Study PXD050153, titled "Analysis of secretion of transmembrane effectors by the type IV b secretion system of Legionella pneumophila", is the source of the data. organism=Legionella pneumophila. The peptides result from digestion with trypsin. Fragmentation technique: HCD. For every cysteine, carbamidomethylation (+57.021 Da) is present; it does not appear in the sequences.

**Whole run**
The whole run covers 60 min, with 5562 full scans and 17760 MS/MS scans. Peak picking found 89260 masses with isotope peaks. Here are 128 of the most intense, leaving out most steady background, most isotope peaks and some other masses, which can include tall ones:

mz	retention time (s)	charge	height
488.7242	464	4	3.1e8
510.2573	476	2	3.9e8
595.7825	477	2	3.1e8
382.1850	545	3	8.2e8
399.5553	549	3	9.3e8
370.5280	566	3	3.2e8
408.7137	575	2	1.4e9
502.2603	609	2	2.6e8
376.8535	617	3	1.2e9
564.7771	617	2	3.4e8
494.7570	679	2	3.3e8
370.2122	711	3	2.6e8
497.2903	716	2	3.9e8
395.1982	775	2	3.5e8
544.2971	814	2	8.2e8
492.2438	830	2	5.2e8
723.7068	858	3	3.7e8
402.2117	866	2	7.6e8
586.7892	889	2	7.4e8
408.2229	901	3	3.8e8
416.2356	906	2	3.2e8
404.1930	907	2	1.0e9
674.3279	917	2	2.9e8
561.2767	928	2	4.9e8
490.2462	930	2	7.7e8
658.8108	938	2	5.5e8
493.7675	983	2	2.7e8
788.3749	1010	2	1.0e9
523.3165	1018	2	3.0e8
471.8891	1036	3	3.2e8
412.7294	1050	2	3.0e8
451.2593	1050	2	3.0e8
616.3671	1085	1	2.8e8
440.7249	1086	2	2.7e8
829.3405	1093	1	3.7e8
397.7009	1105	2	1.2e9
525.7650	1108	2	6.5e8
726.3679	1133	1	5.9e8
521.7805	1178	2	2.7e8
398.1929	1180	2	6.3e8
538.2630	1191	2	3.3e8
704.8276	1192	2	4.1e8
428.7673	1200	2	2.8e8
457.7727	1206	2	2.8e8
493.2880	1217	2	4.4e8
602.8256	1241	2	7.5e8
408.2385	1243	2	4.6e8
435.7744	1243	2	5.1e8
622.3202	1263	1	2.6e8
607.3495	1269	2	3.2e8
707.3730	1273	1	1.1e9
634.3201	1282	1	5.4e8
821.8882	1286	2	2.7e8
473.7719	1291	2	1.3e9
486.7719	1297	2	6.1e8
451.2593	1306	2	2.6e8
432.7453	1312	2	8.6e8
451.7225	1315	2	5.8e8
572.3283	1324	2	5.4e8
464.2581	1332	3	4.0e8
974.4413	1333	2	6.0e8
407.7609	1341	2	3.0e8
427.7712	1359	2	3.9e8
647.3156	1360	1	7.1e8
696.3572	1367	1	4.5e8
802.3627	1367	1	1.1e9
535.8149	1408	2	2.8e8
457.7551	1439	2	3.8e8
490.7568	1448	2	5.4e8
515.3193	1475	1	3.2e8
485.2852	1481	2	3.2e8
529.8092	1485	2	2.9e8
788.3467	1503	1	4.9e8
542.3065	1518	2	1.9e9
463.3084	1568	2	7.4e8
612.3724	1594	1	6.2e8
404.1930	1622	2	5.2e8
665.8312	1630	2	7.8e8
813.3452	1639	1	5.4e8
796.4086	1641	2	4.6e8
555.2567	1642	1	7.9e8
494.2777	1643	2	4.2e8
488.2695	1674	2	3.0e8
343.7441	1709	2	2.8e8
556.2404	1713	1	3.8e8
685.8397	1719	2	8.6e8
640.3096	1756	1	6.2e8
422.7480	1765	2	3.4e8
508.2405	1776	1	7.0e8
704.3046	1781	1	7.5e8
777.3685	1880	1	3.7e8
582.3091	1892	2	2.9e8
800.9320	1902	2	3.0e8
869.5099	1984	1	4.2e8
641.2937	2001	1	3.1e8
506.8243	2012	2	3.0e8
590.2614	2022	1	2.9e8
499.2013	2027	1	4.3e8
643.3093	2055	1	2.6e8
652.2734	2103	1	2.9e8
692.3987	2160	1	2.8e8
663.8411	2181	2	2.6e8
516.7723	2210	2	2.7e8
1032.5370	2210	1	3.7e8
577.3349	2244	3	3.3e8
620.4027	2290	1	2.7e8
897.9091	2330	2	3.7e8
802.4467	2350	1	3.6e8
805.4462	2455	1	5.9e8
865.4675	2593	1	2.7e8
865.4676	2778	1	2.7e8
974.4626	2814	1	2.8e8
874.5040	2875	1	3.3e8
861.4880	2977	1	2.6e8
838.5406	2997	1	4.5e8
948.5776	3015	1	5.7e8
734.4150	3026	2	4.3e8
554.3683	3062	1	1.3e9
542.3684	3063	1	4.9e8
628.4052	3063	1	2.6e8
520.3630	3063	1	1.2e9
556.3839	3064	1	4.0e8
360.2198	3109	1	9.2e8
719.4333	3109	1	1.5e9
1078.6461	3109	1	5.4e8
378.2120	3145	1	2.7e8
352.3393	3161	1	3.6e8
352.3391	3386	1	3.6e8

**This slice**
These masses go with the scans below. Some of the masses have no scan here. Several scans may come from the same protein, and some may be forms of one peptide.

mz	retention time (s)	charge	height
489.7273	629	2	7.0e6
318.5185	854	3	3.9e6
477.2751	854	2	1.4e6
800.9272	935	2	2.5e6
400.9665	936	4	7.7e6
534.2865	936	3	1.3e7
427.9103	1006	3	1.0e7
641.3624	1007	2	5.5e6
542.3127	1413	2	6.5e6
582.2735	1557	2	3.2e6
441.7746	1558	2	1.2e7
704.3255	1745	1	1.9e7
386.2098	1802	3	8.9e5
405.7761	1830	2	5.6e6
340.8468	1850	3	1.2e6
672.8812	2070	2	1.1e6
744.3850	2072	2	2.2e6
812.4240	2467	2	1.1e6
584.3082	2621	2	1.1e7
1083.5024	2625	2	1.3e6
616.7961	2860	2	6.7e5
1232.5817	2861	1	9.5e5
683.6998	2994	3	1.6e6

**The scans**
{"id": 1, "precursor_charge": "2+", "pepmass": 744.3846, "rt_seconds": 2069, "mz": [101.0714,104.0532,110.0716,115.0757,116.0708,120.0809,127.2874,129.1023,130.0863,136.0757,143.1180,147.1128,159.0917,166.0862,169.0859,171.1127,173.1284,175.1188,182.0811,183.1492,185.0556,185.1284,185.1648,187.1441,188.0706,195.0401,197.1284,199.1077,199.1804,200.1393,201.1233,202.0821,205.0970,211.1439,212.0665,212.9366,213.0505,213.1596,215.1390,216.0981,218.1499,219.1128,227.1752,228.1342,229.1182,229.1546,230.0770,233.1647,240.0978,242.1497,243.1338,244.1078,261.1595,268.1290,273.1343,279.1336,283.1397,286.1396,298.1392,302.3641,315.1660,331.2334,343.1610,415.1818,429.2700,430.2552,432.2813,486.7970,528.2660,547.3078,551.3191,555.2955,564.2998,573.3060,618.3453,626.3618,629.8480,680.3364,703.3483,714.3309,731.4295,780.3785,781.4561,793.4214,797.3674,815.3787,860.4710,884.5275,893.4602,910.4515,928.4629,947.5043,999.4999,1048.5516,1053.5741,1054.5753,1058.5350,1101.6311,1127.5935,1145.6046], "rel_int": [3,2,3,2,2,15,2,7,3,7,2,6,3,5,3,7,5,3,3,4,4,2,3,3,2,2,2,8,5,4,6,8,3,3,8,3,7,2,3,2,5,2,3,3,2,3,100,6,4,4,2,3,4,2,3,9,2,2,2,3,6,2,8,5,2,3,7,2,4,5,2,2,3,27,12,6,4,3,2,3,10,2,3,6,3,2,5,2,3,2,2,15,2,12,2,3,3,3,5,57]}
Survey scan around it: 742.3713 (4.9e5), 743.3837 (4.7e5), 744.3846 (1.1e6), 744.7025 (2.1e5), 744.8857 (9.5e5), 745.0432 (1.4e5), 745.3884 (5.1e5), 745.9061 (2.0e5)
Best match: DNLPTSEIADTLAK
Confidence: 0.99
Protein: Amino acid dehydrogenase (JBJ86_15140, O85768)
Fragment annotation: {"129.1023": "y1-H2O+", "130.0863": "y1-NH3+", "147.1128": "y1+", "171.1127": "int(PT-CO)", "183.1492": "int(LP-CO)", "185.1284": "int(IA)", "187.1441": "int(TL-CO)", "197.1284": "int(TL-H2O)", "199.1077": "int(PT)", "200.1393": "y2-H2O+", "201.1233": "y2-NH3+", "202.0821": "a2+", "211.1439": "int(LP)", "212.0665": "b2-H2O+", "213.0505": "b2-NH3+", "215.1390": "int(TL)", "218.1499": "y2+", "228.1342": "int(NL)", "230.0770": "b2+", "243.1338": "int(EI)", "268.1290": "int(PTS-H2O)", "286.1396": "int(PTS)", "315.1660": "a3+", "331.2334": "y3+", "343.1610": "b3+", "415.1818": "int(PTSE)", "432.2813": "y4+", "528.2660": "int(PTSEI)", "547.3078": "y5+", "564.2998": "y11-H2O++", "573.3060": "y11++", "618.3453": "y6+", "629.8480": "y12++", "731.4295": "y7+", "860.4710": "y8+", "947.5043": "y9+", "1048.5516": "y10+", "1127.5935": "y11-H2O+", "1145.6046": "y11+"}

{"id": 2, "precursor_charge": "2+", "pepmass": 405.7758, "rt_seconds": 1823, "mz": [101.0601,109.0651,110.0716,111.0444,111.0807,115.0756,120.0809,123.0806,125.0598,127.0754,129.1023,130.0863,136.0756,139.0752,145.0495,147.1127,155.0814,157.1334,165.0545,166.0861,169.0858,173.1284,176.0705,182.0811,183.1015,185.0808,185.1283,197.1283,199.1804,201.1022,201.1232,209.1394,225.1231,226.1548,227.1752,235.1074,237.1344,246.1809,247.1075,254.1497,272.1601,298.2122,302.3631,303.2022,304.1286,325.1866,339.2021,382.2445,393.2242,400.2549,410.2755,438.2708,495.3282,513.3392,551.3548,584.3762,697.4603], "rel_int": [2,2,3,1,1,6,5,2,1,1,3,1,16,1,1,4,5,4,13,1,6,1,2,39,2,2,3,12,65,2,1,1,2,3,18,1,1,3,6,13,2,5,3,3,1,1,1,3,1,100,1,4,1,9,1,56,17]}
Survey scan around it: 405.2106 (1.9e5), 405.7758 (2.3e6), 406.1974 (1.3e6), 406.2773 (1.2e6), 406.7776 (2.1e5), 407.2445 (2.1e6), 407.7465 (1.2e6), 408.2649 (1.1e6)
Best match: LLAIPGVK
Confidence: 0.99
Protein: Cation transporter (C3928_14565, A0A2S6EVH4)
Fragment annotation: {"129.1023": "y1-H2O+", "130.0863": "y1-NH3+", "147.1127": "y1+", "155.0814": "int(PG)", "157.1334": "int(LA-CO)", "185.1283": "int(LA)", "199.1804": "a2+", "227.1752": "b2+", "246.1809": "y2+", "254.1497": "int(PGV)", "298.2122": "b3+", "303.2022": "y3+", "339.2021": "int(AIPG)", "382.2445": "y4-H2O+", "400.2549": "y4+", "513.3392": "y5+", "584.3762": "y6+", "697.4603": "y7+"}

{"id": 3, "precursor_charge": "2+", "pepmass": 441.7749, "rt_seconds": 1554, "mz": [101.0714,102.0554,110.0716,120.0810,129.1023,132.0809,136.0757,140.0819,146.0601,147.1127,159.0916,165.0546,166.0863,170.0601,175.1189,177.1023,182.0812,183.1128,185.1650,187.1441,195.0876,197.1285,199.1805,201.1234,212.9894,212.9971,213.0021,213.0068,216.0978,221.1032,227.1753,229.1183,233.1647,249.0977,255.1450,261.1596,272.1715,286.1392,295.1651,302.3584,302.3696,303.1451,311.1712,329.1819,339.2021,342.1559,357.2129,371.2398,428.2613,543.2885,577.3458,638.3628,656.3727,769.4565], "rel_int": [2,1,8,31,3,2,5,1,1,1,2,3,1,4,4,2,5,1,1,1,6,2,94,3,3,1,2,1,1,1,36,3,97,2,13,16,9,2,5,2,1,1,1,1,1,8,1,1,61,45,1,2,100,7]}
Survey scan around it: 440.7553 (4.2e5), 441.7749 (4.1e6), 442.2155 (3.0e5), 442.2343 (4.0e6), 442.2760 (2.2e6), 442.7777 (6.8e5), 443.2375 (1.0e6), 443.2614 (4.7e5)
Best match: LIIDGVPR
Confidence: 0.99
Protein: Cation transporter (C3928_14565, A0A2S6EVH4)
Fragment annotation: {"175.1189": "y1+", "197.1285": "int(VP)", "199.1805": "a2+", "201.1234": "int(ID-CO)", "227.1753": "b2+", "229.1183": "int(ID)", "255.1450": "y2-NH3+", "272.1715": "y2+", "286.1392": "int(IDG)", "371.2398": "y3+", "428.2613": "y4+", "543.2885": "y5+", "638.3628": "y6-H2O+", "656.3727": "y6+", "769.4565": "y7+"}

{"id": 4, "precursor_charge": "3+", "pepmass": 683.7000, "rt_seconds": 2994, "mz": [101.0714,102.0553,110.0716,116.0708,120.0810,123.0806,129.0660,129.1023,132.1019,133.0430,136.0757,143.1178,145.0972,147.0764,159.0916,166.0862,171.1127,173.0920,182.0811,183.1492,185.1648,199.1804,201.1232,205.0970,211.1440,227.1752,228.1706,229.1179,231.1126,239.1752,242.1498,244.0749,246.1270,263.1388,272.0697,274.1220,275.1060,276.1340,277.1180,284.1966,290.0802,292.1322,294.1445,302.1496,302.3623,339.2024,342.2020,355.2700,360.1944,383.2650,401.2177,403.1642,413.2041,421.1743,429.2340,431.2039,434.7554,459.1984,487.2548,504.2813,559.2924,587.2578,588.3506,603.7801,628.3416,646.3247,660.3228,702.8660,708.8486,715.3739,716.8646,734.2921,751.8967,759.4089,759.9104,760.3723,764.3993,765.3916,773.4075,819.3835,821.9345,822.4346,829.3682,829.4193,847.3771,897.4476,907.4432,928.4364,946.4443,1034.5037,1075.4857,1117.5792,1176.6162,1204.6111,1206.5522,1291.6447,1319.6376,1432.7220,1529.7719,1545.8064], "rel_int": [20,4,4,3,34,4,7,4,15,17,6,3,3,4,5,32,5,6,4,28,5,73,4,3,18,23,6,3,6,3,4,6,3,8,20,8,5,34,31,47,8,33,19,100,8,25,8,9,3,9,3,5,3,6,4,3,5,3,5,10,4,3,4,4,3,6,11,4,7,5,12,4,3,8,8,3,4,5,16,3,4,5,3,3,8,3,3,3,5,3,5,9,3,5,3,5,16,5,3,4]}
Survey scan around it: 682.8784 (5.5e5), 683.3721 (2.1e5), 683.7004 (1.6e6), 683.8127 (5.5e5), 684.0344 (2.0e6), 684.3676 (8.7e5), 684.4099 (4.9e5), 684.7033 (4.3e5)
Best match: IIDSPLFSHLHDGLPIQF
Confidence: 0.99
Protein: Lpg0081 family Dot/Icm T4SS effector (JBJ86_11830, A0AAN5T1D1)
Fragment annotation: {"101.0714": "Q immonium", "110.0716": "H immonium", "120.0810": "F immonium", "166.0862": "y1+", "199.1804": "a2+", "227.1752": "b2+", "276.1340": "y2-H2O+", "277.1180": "y2-NH3+", "294.1445": "y2+", "339.2024": "int(PIQ)", "342.2020": "b3+", "413.2041": "int(IDSP)", "429.2340": "b4+", "487.2548": "y4-NH3+", "504.2813": "y4+", "716.8646": "b13++", "764.3993": "b14-H2O++", "773.4075": "b14++", "821.9345": "b15++", "822.4346": "b15++ 13C", "1176.6162": "y10+", "1432.7220": "b13+", "1545.8064": "b14+"}

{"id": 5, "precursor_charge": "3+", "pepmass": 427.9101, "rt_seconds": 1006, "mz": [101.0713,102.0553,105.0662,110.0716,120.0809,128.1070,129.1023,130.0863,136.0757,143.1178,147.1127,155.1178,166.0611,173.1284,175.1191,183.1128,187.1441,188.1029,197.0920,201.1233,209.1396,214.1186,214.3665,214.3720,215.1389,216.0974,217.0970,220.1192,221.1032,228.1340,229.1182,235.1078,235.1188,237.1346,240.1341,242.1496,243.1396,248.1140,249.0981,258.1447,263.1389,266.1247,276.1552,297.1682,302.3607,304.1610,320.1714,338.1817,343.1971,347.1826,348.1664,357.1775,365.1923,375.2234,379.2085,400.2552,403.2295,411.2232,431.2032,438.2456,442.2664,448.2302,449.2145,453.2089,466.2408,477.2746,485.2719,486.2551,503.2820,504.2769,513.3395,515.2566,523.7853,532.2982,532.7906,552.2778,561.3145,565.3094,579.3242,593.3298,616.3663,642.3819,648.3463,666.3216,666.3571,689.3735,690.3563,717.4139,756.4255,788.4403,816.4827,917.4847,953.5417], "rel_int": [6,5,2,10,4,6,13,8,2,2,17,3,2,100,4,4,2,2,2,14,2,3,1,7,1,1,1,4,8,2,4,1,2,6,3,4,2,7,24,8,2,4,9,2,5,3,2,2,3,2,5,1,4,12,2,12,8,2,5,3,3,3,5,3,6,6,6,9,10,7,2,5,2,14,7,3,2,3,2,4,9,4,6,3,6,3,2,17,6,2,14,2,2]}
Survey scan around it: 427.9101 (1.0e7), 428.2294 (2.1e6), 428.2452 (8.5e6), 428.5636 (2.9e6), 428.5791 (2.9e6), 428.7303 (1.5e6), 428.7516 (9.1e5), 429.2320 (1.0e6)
Best match: SIQHVTIQVEK
Confidence: 0.99
Protein: Cation transporter (C3928_14565, A0A2S6EVH4)
Fragment annotation: {"101.0713": "Q immonium", "102.0553": "E immonium", "110.0716": "H immonium", "129.1023": "y1-H2O+", "130.0863": "y1-NH3+", "147.1127": "y1+", "173.1284": "a2+", "183.1128": "b2-H2O+", "187.1441": "int(TI-CO)", "201.1233": "b2+", "209.1396": "int(HV-CO)", "215.1389": "int(TI)", "228.1340": "int(QV)", "229.1182": "int(VE)", "237.1346": "int(HV)", "242.1496": "int(IQ)", "243.1396": "y4-H2O++", "258.1447": "y2-H2O+", "266.1247": "int(QH)", "276.1552": "y2+", "320.1714": "int(HVT-H2O)", "338.1817": "int(HVT)", "343.1971": "int(TIQ)", "357.1775": "int(QVE)", "365.1923": "int(QHV)", "375.2234": "y3+", "379.2085": "int(IQH)", "438.2456": "a4+", "442.2664": "int(VTIQ)", "448.2302": "b4-H2O+", "449.2145": "b4-NH3+", "466.2408": "b4+", "477.2746": "y8++", "485.2719": "y4-H2O+", "486.2551": "y4-NH3+", "503.2820": "y4+", "532.2982": "y9-H2O++", "532.7906": "y9-NH3++", "565.3094": "b5+", "616.3663": "y5+", "648.3463": "b6-H2O+", "666.3571": "b6+", "717.4139": "y6+", "816.4827": "y7+", "953.5417": "y8+"}

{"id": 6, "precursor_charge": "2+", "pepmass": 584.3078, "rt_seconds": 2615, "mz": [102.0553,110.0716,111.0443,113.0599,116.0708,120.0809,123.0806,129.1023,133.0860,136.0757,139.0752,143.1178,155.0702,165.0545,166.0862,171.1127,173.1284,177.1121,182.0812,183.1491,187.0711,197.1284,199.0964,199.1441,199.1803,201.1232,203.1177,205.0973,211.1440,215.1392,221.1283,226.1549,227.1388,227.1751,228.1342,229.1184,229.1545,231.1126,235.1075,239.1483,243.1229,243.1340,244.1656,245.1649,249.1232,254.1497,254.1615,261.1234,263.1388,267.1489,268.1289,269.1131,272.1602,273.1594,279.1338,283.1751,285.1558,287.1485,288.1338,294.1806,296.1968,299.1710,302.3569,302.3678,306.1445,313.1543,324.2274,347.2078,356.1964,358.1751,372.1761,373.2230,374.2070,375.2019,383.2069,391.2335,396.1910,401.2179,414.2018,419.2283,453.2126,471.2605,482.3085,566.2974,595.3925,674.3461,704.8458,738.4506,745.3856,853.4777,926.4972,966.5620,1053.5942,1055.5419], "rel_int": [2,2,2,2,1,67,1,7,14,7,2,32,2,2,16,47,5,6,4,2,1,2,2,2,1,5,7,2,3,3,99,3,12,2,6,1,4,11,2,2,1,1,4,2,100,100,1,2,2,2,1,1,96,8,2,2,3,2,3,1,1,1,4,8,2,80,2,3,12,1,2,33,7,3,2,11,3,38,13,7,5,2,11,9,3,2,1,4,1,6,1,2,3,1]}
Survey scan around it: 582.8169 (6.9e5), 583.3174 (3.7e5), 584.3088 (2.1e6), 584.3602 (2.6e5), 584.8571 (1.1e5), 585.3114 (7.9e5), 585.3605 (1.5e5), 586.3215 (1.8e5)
Best match: not identified

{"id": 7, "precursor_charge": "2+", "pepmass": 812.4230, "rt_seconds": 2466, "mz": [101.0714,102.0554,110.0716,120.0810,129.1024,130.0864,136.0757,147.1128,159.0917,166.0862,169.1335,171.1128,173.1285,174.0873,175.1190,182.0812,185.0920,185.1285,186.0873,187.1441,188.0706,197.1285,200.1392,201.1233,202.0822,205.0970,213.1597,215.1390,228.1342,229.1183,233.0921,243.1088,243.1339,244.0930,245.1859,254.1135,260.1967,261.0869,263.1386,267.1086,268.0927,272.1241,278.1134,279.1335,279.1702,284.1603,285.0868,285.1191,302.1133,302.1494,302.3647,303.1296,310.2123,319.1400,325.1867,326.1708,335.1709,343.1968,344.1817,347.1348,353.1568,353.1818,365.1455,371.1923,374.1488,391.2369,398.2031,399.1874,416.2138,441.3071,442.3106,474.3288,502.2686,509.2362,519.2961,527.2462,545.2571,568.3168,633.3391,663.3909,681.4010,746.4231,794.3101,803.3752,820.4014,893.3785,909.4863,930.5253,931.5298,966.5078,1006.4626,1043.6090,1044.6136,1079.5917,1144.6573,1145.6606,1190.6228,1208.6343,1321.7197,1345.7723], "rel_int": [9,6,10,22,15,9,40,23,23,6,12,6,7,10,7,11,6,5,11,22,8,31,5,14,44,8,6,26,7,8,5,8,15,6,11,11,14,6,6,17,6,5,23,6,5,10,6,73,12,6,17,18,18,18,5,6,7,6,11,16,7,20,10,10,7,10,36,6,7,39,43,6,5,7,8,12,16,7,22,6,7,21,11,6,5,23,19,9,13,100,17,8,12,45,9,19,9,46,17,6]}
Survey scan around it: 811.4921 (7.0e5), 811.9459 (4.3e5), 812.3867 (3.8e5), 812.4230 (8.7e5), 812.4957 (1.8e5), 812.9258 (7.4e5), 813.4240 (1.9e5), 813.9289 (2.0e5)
Best match: NSTIEIGYLNQMIK
Confidence: 0.99
Protein: DUF2490 domain-containing protein (O6C86_11365, A0AAP3HE58)
Fragment annotation: {"101.0714": "Q immonium", "102.0554": "E immonium", "129.1024": "y1-H2O+", "130.0864": "y1-NH3+", "136.0757": "Y immonium", "147.1128": "y1+", "171.1128": "int(IG)", "174.0873": "a2+", "187.1441": "int(TI-CO)", "197.1285": "int(TI-H2O)", "200.1392": "int(LN-CO)", "202.0822": "b2+", "215.1390": "int(TI)", "228.1342": "int(LN)", "243.1088": "int(NQ)", "243.1339": "int(IE)", "260.1967": "y2+", "285.1191": "b3-H2O+", "303.1296": "b3+", "326.1708": "int(TIE-H2O)", "344.1817": "int(TIE)", "374.1488": "int(NQM)", "391.2369": "y3+", "398.2031": "b4-H2O+", "399.1874": "b4-NH3+", "416.2138": "b4+", "502.2686": "y4-NH3+", "519.2961": "y4+", "527.2462": "b5-H2O+", "545.2571": "b5+", "633.3391": "y5+", "746.4231": "y6+", "909.4863": "y7+", "966.5078": "y8+", "1079.5917": "y9+", "1190.6228": "y10-H2O+", "1208.6343": "y10+", "1321.7197": "y11+"}

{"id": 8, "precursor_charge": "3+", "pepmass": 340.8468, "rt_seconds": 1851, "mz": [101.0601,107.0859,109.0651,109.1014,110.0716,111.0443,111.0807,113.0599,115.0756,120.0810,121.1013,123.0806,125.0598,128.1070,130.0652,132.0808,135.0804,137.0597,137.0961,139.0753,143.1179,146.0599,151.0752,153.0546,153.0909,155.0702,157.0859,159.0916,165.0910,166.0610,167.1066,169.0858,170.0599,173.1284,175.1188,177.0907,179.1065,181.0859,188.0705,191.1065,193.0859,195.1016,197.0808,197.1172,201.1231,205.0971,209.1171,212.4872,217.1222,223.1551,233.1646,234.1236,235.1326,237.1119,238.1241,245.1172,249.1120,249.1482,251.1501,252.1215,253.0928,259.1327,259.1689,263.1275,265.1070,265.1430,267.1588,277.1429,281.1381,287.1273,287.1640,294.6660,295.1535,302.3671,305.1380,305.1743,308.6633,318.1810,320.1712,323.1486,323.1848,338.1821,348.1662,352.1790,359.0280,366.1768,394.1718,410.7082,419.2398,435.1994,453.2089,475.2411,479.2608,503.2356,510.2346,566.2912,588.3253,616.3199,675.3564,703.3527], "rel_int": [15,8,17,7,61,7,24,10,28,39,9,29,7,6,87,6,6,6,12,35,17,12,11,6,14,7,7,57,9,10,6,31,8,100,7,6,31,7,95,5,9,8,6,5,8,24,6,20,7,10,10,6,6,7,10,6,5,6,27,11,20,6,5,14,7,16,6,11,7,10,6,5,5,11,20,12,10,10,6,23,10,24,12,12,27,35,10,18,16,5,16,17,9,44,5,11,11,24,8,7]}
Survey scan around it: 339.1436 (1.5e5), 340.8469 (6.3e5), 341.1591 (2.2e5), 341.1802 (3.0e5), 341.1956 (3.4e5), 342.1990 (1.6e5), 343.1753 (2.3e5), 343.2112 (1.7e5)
Best match: SIHDLHIW
Confidence: 0.80
Protein: Cation transporter (C3928_14565, A0A2S6EVH4), if the peptide is right
Fragment annotation: {"110.0716": "H immonium", "159.0916": "W immonium", "173.1284": "a2+", "201.1231": "b2+", "205.0971": "y1+", "318.1810": "y2+", "320.1712": "b3-H2O+", "338.1821": "b3+", "352.1790": "b6++", "366.1768": "int(IHD)", "410.7082": "y6++", "435.1994": "b4-H2O+", "453.2089": "b4+", "479.2608": "int(IHDL)", "503.2356": "int(HDLH)", "566.2912": "b5+", "675.3564": "a6+", "703.3527": "b6+"}

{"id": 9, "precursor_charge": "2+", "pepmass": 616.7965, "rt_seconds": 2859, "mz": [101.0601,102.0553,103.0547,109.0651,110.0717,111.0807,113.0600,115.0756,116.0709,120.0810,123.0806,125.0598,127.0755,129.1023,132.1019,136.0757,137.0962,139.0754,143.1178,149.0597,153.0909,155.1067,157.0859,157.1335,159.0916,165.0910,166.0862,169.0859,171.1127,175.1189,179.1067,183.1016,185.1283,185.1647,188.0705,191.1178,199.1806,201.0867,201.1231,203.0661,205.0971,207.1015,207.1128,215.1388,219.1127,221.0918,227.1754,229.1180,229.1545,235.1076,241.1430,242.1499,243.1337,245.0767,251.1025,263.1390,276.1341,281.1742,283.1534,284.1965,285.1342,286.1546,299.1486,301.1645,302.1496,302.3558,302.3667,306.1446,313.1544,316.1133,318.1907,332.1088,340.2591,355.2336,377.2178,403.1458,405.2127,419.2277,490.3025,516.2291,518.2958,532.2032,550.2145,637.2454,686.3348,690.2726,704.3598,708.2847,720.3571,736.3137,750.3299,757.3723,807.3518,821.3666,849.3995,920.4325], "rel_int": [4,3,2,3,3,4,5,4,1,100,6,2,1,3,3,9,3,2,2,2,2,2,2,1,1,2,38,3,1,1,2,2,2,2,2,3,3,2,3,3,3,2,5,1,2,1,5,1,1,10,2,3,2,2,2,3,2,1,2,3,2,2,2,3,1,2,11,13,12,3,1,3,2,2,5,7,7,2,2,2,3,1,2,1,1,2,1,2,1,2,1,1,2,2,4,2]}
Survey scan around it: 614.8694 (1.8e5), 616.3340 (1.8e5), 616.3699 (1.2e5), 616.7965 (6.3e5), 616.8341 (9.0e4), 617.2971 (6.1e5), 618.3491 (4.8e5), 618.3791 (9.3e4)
Best match: YAAVISDEAFF
Confidence: 0.99
Protein: DUF2490 domain-containing protein (O6C86_11365, A0AAP3HE58)
Fragment annotation: {"102.0553": "E immonium", "120.0810": "F immonium", "136.0757": "Y immonium", "143.1178": "int(AV-CO)", "166.0862": "y1+", "171.1127": "int(AV)", "191.1178": "int(AF-CO)", "201.0867": "int(EA)", "201.1231": "int(IS)", "203.0661": "int(SD)", "207.1128": "a2+", "219.1127": "int(AF)", "235.1076": "b2+", "242.1499": "int(AAV)", "245.0767": "int(DE)", "284.1965": "int(AVI)", "306.1446": "b3+", "313.1544": "y2+", "316.1133": "int(DEA)", "332.1088": "int(SDE)", "355.2336": "int(AAVI)", "377.2178": "a4+", "403.1458": "int(SDEA)", "405.2127": "b4+", "490.3025": "a5+", "518.2958": "b5+", "720.3571": "b7+", "849.3995": "b8+", "920.4325": "b9+"}

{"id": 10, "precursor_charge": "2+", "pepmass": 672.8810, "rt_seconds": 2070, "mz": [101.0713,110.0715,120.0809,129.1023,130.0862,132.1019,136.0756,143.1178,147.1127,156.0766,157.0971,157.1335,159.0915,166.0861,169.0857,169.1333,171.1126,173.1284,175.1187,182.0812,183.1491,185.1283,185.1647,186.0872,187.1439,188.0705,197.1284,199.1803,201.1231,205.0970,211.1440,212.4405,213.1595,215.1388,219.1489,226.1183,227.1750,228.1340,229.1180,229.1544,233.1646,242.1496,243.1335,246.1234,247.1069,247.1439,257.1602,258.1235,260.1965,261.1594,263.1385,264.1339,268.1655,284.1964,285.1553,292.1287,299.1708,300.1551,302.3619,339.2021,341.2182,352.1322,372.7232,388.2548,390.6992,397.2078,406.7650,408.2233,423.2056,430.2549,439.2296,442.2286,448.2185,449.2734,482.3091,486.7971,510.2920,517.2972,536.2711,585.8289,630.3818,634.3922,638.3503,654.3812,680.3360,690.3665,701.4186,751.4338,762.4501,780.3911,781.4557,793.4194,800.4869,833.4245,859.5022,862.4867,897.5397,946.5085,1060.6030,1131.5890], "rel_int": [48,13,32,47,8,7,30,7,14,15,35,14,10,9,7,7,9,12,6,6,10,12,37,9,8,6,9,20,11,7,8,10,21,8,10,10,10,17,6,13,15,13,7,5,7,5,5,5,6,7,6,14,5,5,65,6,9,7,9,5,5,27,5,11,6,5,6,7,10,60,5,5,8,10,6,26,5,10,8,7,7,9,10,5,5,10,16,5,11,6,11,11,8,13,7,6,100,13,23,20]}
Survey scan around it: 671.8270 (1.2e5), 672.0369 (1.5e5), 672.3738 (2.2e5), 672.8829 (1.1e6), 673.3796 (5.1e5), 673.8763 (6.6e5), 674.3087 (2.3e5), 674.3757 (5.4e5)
Best match: GVQYPVALEGALK
Confidence: 0.99
Protein: Glutamine--fructose-6-phosphate aminotransferase [isomerizing] (glmS, Q5ZRP4)
Fragment annotation: {"101.0713": "Q immonium", "129.1023": "a2+", "130.0862": "y1-NH3+", "136.0756": "Y immonium", "147.1127": "y1+", "157.0971": "b2+", "242.1496": "int(GAL)", "257.1602": "a3+", "260.1965": "y2+", "268.1655": "int(PVA)", "284.1964": "int(VAL)", "285.1553": "b3+", "300.1551": "int(LEG)", "388.2548": "y4+", "448.2185": "b4+", "449.2734": "y9++", "510.2920": "int(PVALE)", "517.2972": "y5+", "585.8289": "y11-H2O++", "630.3818": "y6+", "701.4186": "y7+", "800.4869": "y8+", "897.5397": "y9+", "1060.6030": "y10+"}

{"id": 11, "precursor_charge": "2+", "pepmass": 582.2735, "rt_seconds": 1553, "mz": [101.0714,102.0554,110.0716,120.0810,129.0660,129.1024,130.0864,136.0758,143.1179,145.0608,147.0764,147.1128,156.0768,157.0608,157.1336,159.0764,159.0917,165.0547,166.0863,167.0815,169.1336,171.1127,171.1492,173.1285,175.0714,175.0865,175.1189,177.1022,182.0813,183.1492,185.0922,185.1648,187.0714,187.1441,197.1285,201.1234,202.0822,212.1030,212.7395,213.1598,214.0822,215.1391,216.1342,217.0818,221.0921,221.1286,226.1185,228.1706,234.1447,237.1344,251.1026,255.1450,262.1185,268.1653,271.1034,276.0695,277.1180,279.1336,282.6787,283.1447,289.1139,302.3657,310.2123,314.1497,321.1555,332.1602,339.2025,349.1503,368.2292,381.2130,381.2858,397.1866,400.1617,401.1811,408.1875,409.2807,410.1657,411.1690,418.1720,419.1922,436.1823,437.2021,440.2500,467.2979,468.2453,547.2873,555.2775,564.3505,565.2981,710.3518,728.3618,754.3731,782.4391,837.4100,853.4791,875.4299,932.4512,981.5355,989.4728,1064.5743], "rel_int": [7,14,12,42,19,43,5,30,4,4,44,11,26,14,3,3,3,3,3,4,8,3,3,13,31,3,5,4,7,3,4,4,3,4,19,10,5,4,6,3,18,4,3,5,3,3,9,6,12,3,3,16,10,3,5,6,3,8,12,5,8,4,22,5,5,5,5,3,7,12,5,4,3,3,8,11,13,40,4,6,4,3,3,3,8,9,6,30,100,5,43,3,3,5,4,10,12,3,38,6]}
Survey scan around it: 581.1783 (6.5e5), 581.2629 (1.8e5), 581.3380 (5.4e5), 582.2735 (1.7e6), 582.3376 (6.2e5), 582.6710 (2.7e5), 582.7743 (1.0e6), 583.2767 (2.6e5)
Best match: SSGGFYPSFSK
Confidence: 0.99
Protein: Lpg0081 family Dot/Icm T4SS effector (JBJ86_11830, A0AAN5T1D1)
Fragment annotation: {"120.0810": "F immonium", "129.1024": "y1-H2O+", "130.0864": "y1-NH3+", "136.0758": "Y immonium", "145.0608": "int(SG)", "147.0764": "a2+", "147.1128": "y1+", "157.0608": "b2-H2O+", "167.0815": "int(PS-H2O)", "175.0714": "b2+", "185.0922": "int(PS)", "202.0822": "int(SGG)", "214.0822": "b3-H2O+", "216.1342": "y2-H2O+", "234.1447": "y2+", "262.1185": "int(GGF)", "271.1034": "b4-H2O+", "289.1139": "b4+", "314.1497": "int(PSF-H2O)", "332.1602": "int(PSF)", "349.1503": "int(SGGF)", "381.2130": "y3+", "408.1875": "a5+", "418.1720": "b5-H2O+", "419.1922": "int(PSFS)", "436.1823": "b5+", "468.2453": "y4+", "547.2873": "y5-H2O+", "565.2981": "y5+", "710.3518": "y6-H2O+", "728.3618": "y6+", "875.4299": "y7+", "932.4512": "y8+", "989.4728": "y9+"}

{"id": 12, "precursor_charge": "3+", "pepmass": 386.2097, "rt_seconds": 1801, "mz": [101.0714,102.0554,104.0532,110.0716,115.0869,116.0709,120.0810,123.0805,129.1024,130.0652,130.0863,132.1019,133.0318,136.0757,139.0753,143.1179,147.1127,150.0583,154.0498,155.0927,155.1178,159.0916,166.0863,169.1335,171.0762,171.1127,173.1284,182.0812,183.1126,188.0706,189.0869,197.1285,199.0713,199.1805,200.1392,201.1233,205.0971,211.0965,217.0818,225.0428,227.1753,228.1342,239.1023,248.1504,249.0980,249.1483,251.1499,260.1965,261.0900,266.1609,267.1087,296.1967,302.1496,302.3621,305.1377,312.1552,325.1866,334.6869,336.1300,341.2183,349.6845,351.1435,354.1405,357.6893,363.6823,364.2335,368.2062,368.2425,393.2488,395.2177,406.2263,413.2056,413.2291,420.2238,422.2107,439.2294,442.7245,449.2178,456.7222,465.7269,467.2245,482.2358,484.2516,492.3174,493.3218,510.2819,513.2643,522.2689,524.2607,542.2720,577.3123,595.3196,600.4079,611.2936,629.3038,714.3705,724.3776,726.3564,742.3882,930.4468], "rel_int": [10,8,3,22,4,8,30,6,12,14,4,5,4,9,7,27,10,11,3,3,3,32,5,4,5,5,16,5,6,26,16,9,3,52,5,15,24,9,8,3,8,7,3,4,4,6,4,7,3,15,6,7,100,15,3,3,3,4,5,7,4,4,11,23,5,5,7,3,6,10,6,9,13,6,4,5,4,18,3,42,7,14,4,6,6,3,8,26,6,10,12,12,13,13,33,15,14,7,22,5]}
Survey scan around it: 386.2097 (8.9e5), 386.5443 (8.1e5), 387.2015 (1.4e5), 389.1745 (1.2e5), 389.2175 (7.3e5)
Best match: LLSEHKFPW
Confidence: 0.99
Protein: Lpg0081 family Dot/Icm T4SS effector (JBJ86_11830, A0AAN5T1D1)
Fragment annotation: {"102.0554": "E immonium", "110.0716": "H immonium", "120.0810": "F immonium", "159.0916": "W immonium", "173.1284": "int(LS-CO)", "183.1126": "int(LS-H2O)", "189.0869": "int(SE-CO)", "199.0713": "int(SE-H2O)", "199.1805": "a2+", "201.1233": "int(LS)", "205.0971": "y1+", "217.0818": "int(SE)", "227.1753": "b2+", "249.0980": "int(EH-H2O)", "266.1609": "int(HK)", "267.1087": "int(EH)", "296.1967": "b3-H2O+", "302.1496": "y2+", "336.1300": "int(SEH-H2O)", "354.1405": "int(SEH)", "357.6893": "y5++", "413.2056": "y6-H2O++", "413.2291": "int(HKF)", "422.2107": "y6++", "449.2178": "y3+", "456.7222": "y7-H2O++", "465.7269": "y7++", "467.2245": "int(LSEH)", "482.2358": "int(SEHK)", "510.2819": "int(HKFP)", "513.2643": "y8-H2O++", "522.2689": "y8++", "542.2720": "int(EHKF)", "577.3123": "y4+", "714.3705": "y5+", "930.4468": "y7+"}

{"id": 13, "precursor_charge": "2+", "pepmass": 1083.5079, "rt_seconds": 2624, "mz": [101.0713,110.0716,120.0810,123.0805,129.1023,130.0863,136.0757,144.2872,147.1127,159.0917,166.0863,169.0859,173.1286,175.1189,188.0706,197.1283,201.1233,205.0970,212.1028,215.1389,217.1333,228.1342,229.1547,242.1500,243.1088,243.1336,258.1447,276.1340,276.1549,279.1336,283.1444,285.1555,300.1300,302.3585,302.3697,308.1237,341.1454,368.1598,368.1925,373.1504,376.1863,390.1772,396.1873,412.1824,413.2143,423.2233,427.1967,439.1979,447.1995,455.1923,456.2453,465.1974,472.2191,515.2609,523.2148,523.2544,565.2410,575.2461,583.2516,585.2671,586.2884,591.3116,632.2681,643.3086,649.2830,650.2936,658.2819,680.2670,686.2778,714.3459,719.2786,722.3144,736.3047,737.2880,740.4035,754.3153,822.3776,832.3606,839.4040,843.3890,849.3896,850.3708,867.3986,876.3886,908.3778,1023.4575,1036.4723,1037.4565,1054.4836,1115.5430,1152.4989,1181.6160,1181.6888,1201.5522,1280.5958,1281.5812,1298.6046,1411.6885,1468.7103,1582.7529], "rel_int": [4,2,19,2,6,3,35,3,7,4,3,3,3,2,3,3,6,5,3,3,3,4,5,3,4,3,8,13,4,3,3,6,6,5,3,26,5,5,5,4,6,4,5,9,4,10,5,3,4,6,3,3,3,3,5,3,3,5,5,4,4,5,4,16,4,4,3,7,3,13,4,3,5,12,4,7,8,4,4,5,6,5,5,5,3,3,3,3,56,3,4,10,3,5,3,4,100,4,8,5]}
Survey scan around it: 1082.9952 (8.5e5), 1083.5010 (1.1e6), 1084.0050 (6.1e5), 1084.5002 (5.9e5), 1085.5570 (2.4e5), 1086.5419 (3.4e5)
Best match: SGYFQNGLPFPNEAGYFEK isolated at M+1
Confidence: 0.99
Protein: Lpg0081 family Dot/Icm T4SS effector (JBJ86_11830, A0AAN5T1D1)
Fragment annotation: {"101.0713": "Q immonium", "120.0810": "F immonium", "129.1023": "y1-H2O+", "130.0863": "y1-NH3+", "136.0757": "Y immonium", "147.1127": "y1+", "212.1028": "int(PN)", "243.1088": "int(QN)", "258.1447": "y2-H2O+", "276.1340": "int(FQ)", "276.1549": "y2+", "285.1555": "int(NGL)", "300.1300": "int(QNG)", "308.1237": "b3+", "341.1454": "int(PNE)", "368.1598": "int(GYF)", "390.1772": "int(FQN)", "412.1824": "int(PNEA)", "413.2143": "int(QNGL)", "423.2233": "y3+", "427.1967": "a4+", "439.1979": "int(YFQ)", "447.1995": "int(FQNG)", "455.1923": "b4+", "565.2410": "b5-H2O+", "583.2516": "b5+", "585.2671": "int(PFPNE)", "586.2884": "y4+", "632.2681": "int(PNEAGY)", "643.3086": "y5+", "680.2670": "b6-NH3+", "714.3459": "y6+", "736.3047": "b7-H2O+", "737.2880": "b7-NH3+", "754.3153": "b7+", "839.4040": "a8+", "843.3890": "y7+", "849.3896": "b8-H2O+", "850.3708": "b8-NH3+", "867.3986": "b8+", "1036.4723": "y9-H2O+", "1037.4565": "y9-NH3+", "1054.4836": "y9+", "1201.5522": "y10+", "1280.5958": "y11-H2O+", "1281.5812": "y11-NH3+", "1298.6046": "y11+", "1411.6885": "y12+", "1468.7103": "y13+", "1582.7529": "y14+"}

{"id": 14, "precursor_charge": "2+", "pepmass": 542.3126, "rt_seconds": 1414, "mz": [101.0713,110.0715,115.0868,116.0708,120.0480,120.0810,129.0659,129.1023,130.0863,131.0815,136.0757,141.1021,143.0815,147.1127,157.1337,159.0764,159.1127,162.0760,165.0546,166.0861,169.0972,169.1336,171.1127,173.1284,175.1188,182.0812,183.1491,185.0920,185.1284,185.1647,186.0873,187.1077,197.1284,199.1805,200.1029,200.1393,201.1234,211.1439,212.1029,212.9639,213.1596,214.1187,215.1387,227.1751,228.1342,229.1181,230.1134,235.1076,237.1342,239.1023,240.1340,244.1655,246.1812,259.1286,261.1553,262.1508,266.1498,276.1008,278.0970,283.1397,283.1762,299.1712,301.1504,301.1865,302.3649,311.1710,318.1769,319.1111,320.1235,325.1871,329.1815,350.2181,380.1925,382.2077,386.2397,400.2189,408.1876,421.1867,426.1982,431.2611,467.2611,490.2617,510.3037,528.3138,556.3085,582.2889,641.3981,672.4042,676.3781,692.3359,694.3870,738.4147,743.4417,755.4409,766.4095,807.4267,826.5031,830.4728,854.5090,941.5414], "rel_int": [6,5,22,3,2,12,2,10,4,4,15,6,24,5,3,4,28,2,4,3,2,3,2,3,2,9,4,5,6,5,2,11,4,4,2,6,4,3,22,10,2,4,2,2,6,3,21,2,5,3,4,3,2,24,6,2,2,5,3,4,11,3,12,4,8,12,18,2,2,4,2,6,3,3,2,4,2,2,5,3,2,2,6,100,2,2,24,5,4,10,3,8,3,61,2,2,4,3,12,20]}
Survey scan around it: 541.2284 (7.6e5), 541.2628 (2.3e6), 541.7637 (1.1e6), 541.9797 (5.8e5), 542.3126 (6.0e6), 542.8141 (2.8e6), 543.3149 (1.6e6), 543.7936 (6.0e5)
Best match: AASVNLPLGGGK
Confidence: 0.99
Protein: Amino acid dehydrogenase (JBJ86_15140, O85768)
Fragment annotation: {"115.0868": "a2+", "129.1023": "y1-H2O+", "130.0863": "y1-NH3+", "131.0815": "int(AS-CO)", "143.0815": "b2+", "147.1127": "y1+", "159.0764": "int(AS)", "171.1127": "int(LG)", "183.1491": "int(LP-CO)", "187.1077": "y2-NH3+", "200.1393": "int(NL-CO)", "211.1439": "int(LP)", "212.1029": "b3-H2O+", "214.1187": "int(VN)", "228.1342": "int(NL)", "230.1134": "b3+", "261.1553": "y3+", "301.1504": "y4-NH3+", "301.1865": "a4+", "311.1710": "b4-H2O+", "318.1769": "y4+", "325.1871": "int(NLP)", "329.1815": "b4+", "382.2077": "int(PLGGG)", "426.1982": "b5-NH3+", "431.2611": "y5+", "528.3138": "y6+", "556.3085": "b6+", "641.3981": "y7+", "738.4147": "y8-NH3+", "755.4409": "y8+", "854.5090": "y9+", "941.5414": "y10+"}

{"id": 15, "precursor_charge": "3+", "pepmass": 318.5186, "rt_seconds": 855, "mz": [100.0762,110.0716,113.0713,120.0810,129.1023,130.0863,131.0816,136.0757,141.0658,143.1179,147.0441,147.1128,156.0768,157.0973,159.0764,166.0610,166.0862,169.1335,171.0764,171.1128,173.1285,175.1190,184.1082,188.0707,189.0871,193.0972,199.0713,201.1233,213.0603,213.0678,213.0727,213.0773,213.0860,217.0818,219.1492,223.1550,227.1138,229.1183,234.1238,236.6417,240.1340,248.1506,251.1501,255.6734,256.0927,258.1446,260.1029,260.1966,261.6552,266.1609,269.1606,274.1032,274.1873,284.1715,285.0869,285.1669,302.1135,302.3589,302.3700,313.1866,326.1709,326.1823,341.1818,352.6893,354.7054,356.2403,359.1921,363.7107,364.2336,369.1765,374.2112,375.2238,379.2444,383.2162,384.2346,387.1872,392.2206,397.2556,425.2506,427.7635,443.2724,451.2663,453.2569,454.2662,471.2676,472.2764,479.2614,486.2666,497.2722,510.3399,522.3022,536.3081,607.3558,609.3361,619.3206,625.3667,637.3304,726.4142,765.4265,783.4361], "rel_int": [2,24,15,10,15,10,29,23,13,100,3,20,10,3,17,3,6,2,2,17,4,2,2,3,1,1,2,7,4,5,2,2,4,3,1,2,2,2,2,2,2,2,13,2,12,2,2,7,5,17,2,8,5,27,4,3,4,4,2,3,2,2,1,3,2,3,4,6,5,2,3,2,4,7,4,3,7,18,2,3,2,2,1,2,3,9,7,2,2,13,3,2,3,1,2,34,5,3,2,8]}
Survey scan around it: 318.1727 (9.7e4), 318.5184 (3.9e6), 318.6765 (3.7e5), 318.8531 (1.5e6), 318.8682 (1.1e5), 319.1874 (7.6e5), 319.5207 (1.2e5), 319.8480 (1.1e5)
Best match: AVGTDIIHK
Confidence: 0.99
Protein: Amino acid dehydrogenase (JBJ86_15140, O85768)
Fragment annotation: {"110.0716": "H immonium", "129.1023": "y1-H2O+", "130.0863": "y1-NH3+", "131.0816": "int(GT-CO)", "141.0658": "int(GT-H2O)", "143.1179": "a2+", "147.1128": "y1+", "157.0973": "int(VG)", "159.0764": "int(GT)", "171.1128": "b2+", "189.0871": "int(TD-CO)", "199.0713": "int(TD-H2O)", "201.1233": "int(DI-CO)", "217.0818": "int(TD)", "223.1550": "int(IH-CO)", "229.1183": "int(DI)", "240.1340": "int(VGT-H2O)", "251.1501": "int(IH)", "255.6734": "y4++", "256.0927": "int(GTD-H2O)", "258.1446": "int(VGT)", "266.1609": "y2-H2O+", "274.1032": "int(GTD)", "284.1715": "y2+", "313.1866": "y5++", "354.7054": "y6-H2O++", "363.7107": "y6++", "364.2336": "int(IIH)", "379.2444": "y3-H2O+", "383.2162": "y7-H2O++", "387.1872": "int(GTDI)", "392.2206": "y7++", "397.2556": "y3+", "479.2614": "int(DIIH)", "510.3399": "y4+", "607.3558": "y5-H2O+", "625.3667": "y5+", "726.4142": "y6+", "765.4265": "y7-H2O+", "783.4361": "y7+"}

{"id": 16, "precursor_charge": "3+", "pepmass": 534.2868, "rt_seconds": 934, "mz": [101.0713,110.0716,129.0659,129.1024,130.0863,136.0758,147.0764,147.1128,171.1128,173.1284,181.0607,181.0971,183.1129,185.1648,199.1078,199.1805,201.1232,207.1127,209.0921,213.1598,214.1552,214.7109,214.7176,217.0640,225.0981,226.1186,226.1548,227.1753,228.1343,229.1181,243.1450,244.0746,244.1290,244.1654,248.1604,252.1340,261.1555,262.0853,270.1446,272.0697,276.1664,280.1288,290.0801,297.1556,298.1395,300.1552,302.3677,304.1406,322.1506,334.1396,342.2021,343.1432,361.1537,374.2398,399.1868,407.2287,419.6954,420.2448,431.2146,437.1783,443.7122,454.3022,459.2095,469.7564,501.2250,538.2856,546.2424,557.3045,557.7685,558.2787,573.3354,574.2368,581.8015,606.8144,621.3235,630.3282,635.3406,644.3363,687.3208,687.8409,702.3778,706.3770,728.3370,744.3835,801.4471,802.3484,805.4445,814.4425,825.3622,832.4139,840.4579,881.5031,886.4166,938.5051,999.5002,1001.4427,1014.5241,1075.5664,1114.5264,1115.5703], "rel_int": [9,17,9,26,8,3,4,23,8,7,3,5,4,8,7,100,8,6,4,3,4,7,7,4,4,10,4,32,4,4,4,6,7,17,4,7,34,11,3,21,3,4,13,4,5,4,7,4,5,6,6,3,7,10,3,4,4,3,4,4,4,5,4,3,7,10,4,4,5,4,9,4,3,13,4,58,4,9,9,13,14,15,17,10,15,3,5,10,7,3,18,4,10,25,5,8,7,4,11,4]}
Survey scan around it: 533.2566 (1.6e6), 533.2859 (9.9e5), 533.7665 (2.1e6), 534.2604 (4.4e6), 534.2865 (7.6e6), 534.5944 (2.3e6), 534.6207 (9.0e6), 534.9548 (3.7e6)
Best match: ILDPSHHVEAQINK
Confidence: 0.99
Protein: Lpg0081 family Dot/Icm T4SS effector (JBJ86_11830, A0AAN5T1D1)
Fragment annotation: {"101.0713": "Q immonium", "110.0716": "H immonium", "129.1024": "y1-H2O+", "130.0863": "y1-NH3+", "147.1128": "y1+", "199.1805": "a2+", "201.1232": "int(LD-CO)", "225.0981": "int(SH)", "227.1753": "b2+", "228.1343": "int(IN)", "229.1181": "int(LD)", "243.1450": "y2-H2O+", "244.1290": "y2-NH3+", "261.1555": "y2+", "300.1552": "int(VEA)", "304.1406": "int(PSH-H2O)", "322.1506": "int(PSH)", "342.2021": "b3+", "374.2398": "y3+", "437.1783": "int(DPSH)", "459.2095": "int(PSHH)", "469.7564": "y8++", "538.2856": "y9++", "558.2787": "int(PSHHV)", "573.3354": "y5+", "581.8015": "y10++", "621.3235": "y11-H2O++", "630.3282": "y11++", "687.3208": "int(PSHHVE)", "687.8409": "y12++", "702.3778": "y6+", "744.3835": "y13++", "801.4471": "y7+", "938.5051": "y8+", "1075.5664": "y9+"}

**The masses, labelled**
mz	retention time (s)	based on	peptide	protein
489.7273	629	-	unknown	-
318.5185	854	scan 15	AVGTDIIHK	Amino acid dehydrogenase (O85768)
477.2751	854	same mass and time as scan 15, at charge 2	AVGTDIIHK	Amino acid dehydrogenase (O85768)
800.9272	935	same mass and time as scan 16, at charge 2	ILDPSHHVEAQINK	Lpg0081 family Dot/Icm T4SS effector (A0AAN5T1D1)
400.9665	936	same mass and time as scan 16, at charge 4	ILDPSHHVEAQINK	Lpg0081 family Dot/Icm T4SS effector (A0AAN5T1D1)
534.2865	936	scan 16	ILDPSHHVEAQINK	Lpg0081 family Dot/Icm T4SS effector (A0AAN5T1D1)
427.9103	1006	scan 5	SIQHVTIQVEK	Cation transporter (A0A2S6EVH4)
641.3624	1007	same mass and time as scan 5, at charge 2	SIQHVTIQVEK	Cation transporter (A0A2S6EVH4)
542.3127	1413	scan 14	AASVNLPLGGGK	Amino acid dehydrogenase (O85768)
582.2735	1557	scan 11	SSGGFYPSFSK	Lpg0081 family Dot/Icm T4SS effector (A0AAN5T1D1)
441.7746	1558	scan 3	LIIDGVPR	Cation transporter (A0A2S6EVH4)
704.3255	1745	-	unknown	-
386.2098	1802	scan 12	LLSEHKFPW	Lpg0081 family Dot/Icm T4SS effector (A0AAN5T1D1)
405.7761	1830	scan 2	LLAIPGVK	Cation transporter (A0A2S6EVH4)
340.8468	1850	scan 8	SIHDLHIW (uncertain)	Cation transporter (A0A2S6EVH4), if the peptide is right
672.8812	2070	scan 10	GVQYPVALEGALK	glmS
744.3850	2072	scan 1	DNLPTSEIADTLAK	Amino acid dehydrogenase (O85768)
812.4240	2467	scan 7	NSTIEIGYLNQMIK	DUF2490 domain-containing protein (A0AAP3HE58)
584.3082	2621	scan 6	unknown	-
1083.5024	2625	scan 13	SGYFQNGLPFPNEAGYFEK isolated at M+1	Lpg0081 family Dot/Icm T4SS effector (A0AAN5T1D1)
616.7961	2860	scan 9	YAAVISDEAFF	DUF2490 domain-containing protein (A0AAP3HE58)
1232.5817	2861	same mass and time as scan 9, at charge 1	YAAVISDEAFF	DUF2490 domain-containing protein (A0AAP3HE58)
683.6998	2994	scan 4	IIDSPLFSHLHDGLPIQF	Lpg0081 family Dot/Icm T4SS effector (A0AAN5T1D1)

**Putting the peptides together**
- Scans 1, 14 and 15: 3 peptides of Amino acid dehydrogenase (JBJ86_15140, O85768). These scans cover residues 85-96, 233-241 and 340-353 of its 357 residues.
- Scans 2, 3 and 5: 3 peptides of Cation transporter (C3928_14565, A0A2S6EVH4). These scans cover residues 212-219, 230-237 and 282-292 of its 308 residues. Scan 8 may belong here too.
- Scans 4, 11, 12, 13 and 16: 5 peptides of Lpg0081 family Dot/Icm T4SS effector (JBJ86_11830, A0AAN5T1D1). These scans cover residues 82-100, 177-194, 224-234, 307-315 and 408-421 of its 441 residues.
- Scans 7 and 9: 2 peptides of DUF2490 domain-containing protein (O6C86_11365, A0AAP3HE58). These scans cover residues 168-178 and 207-220 of its 240 residues.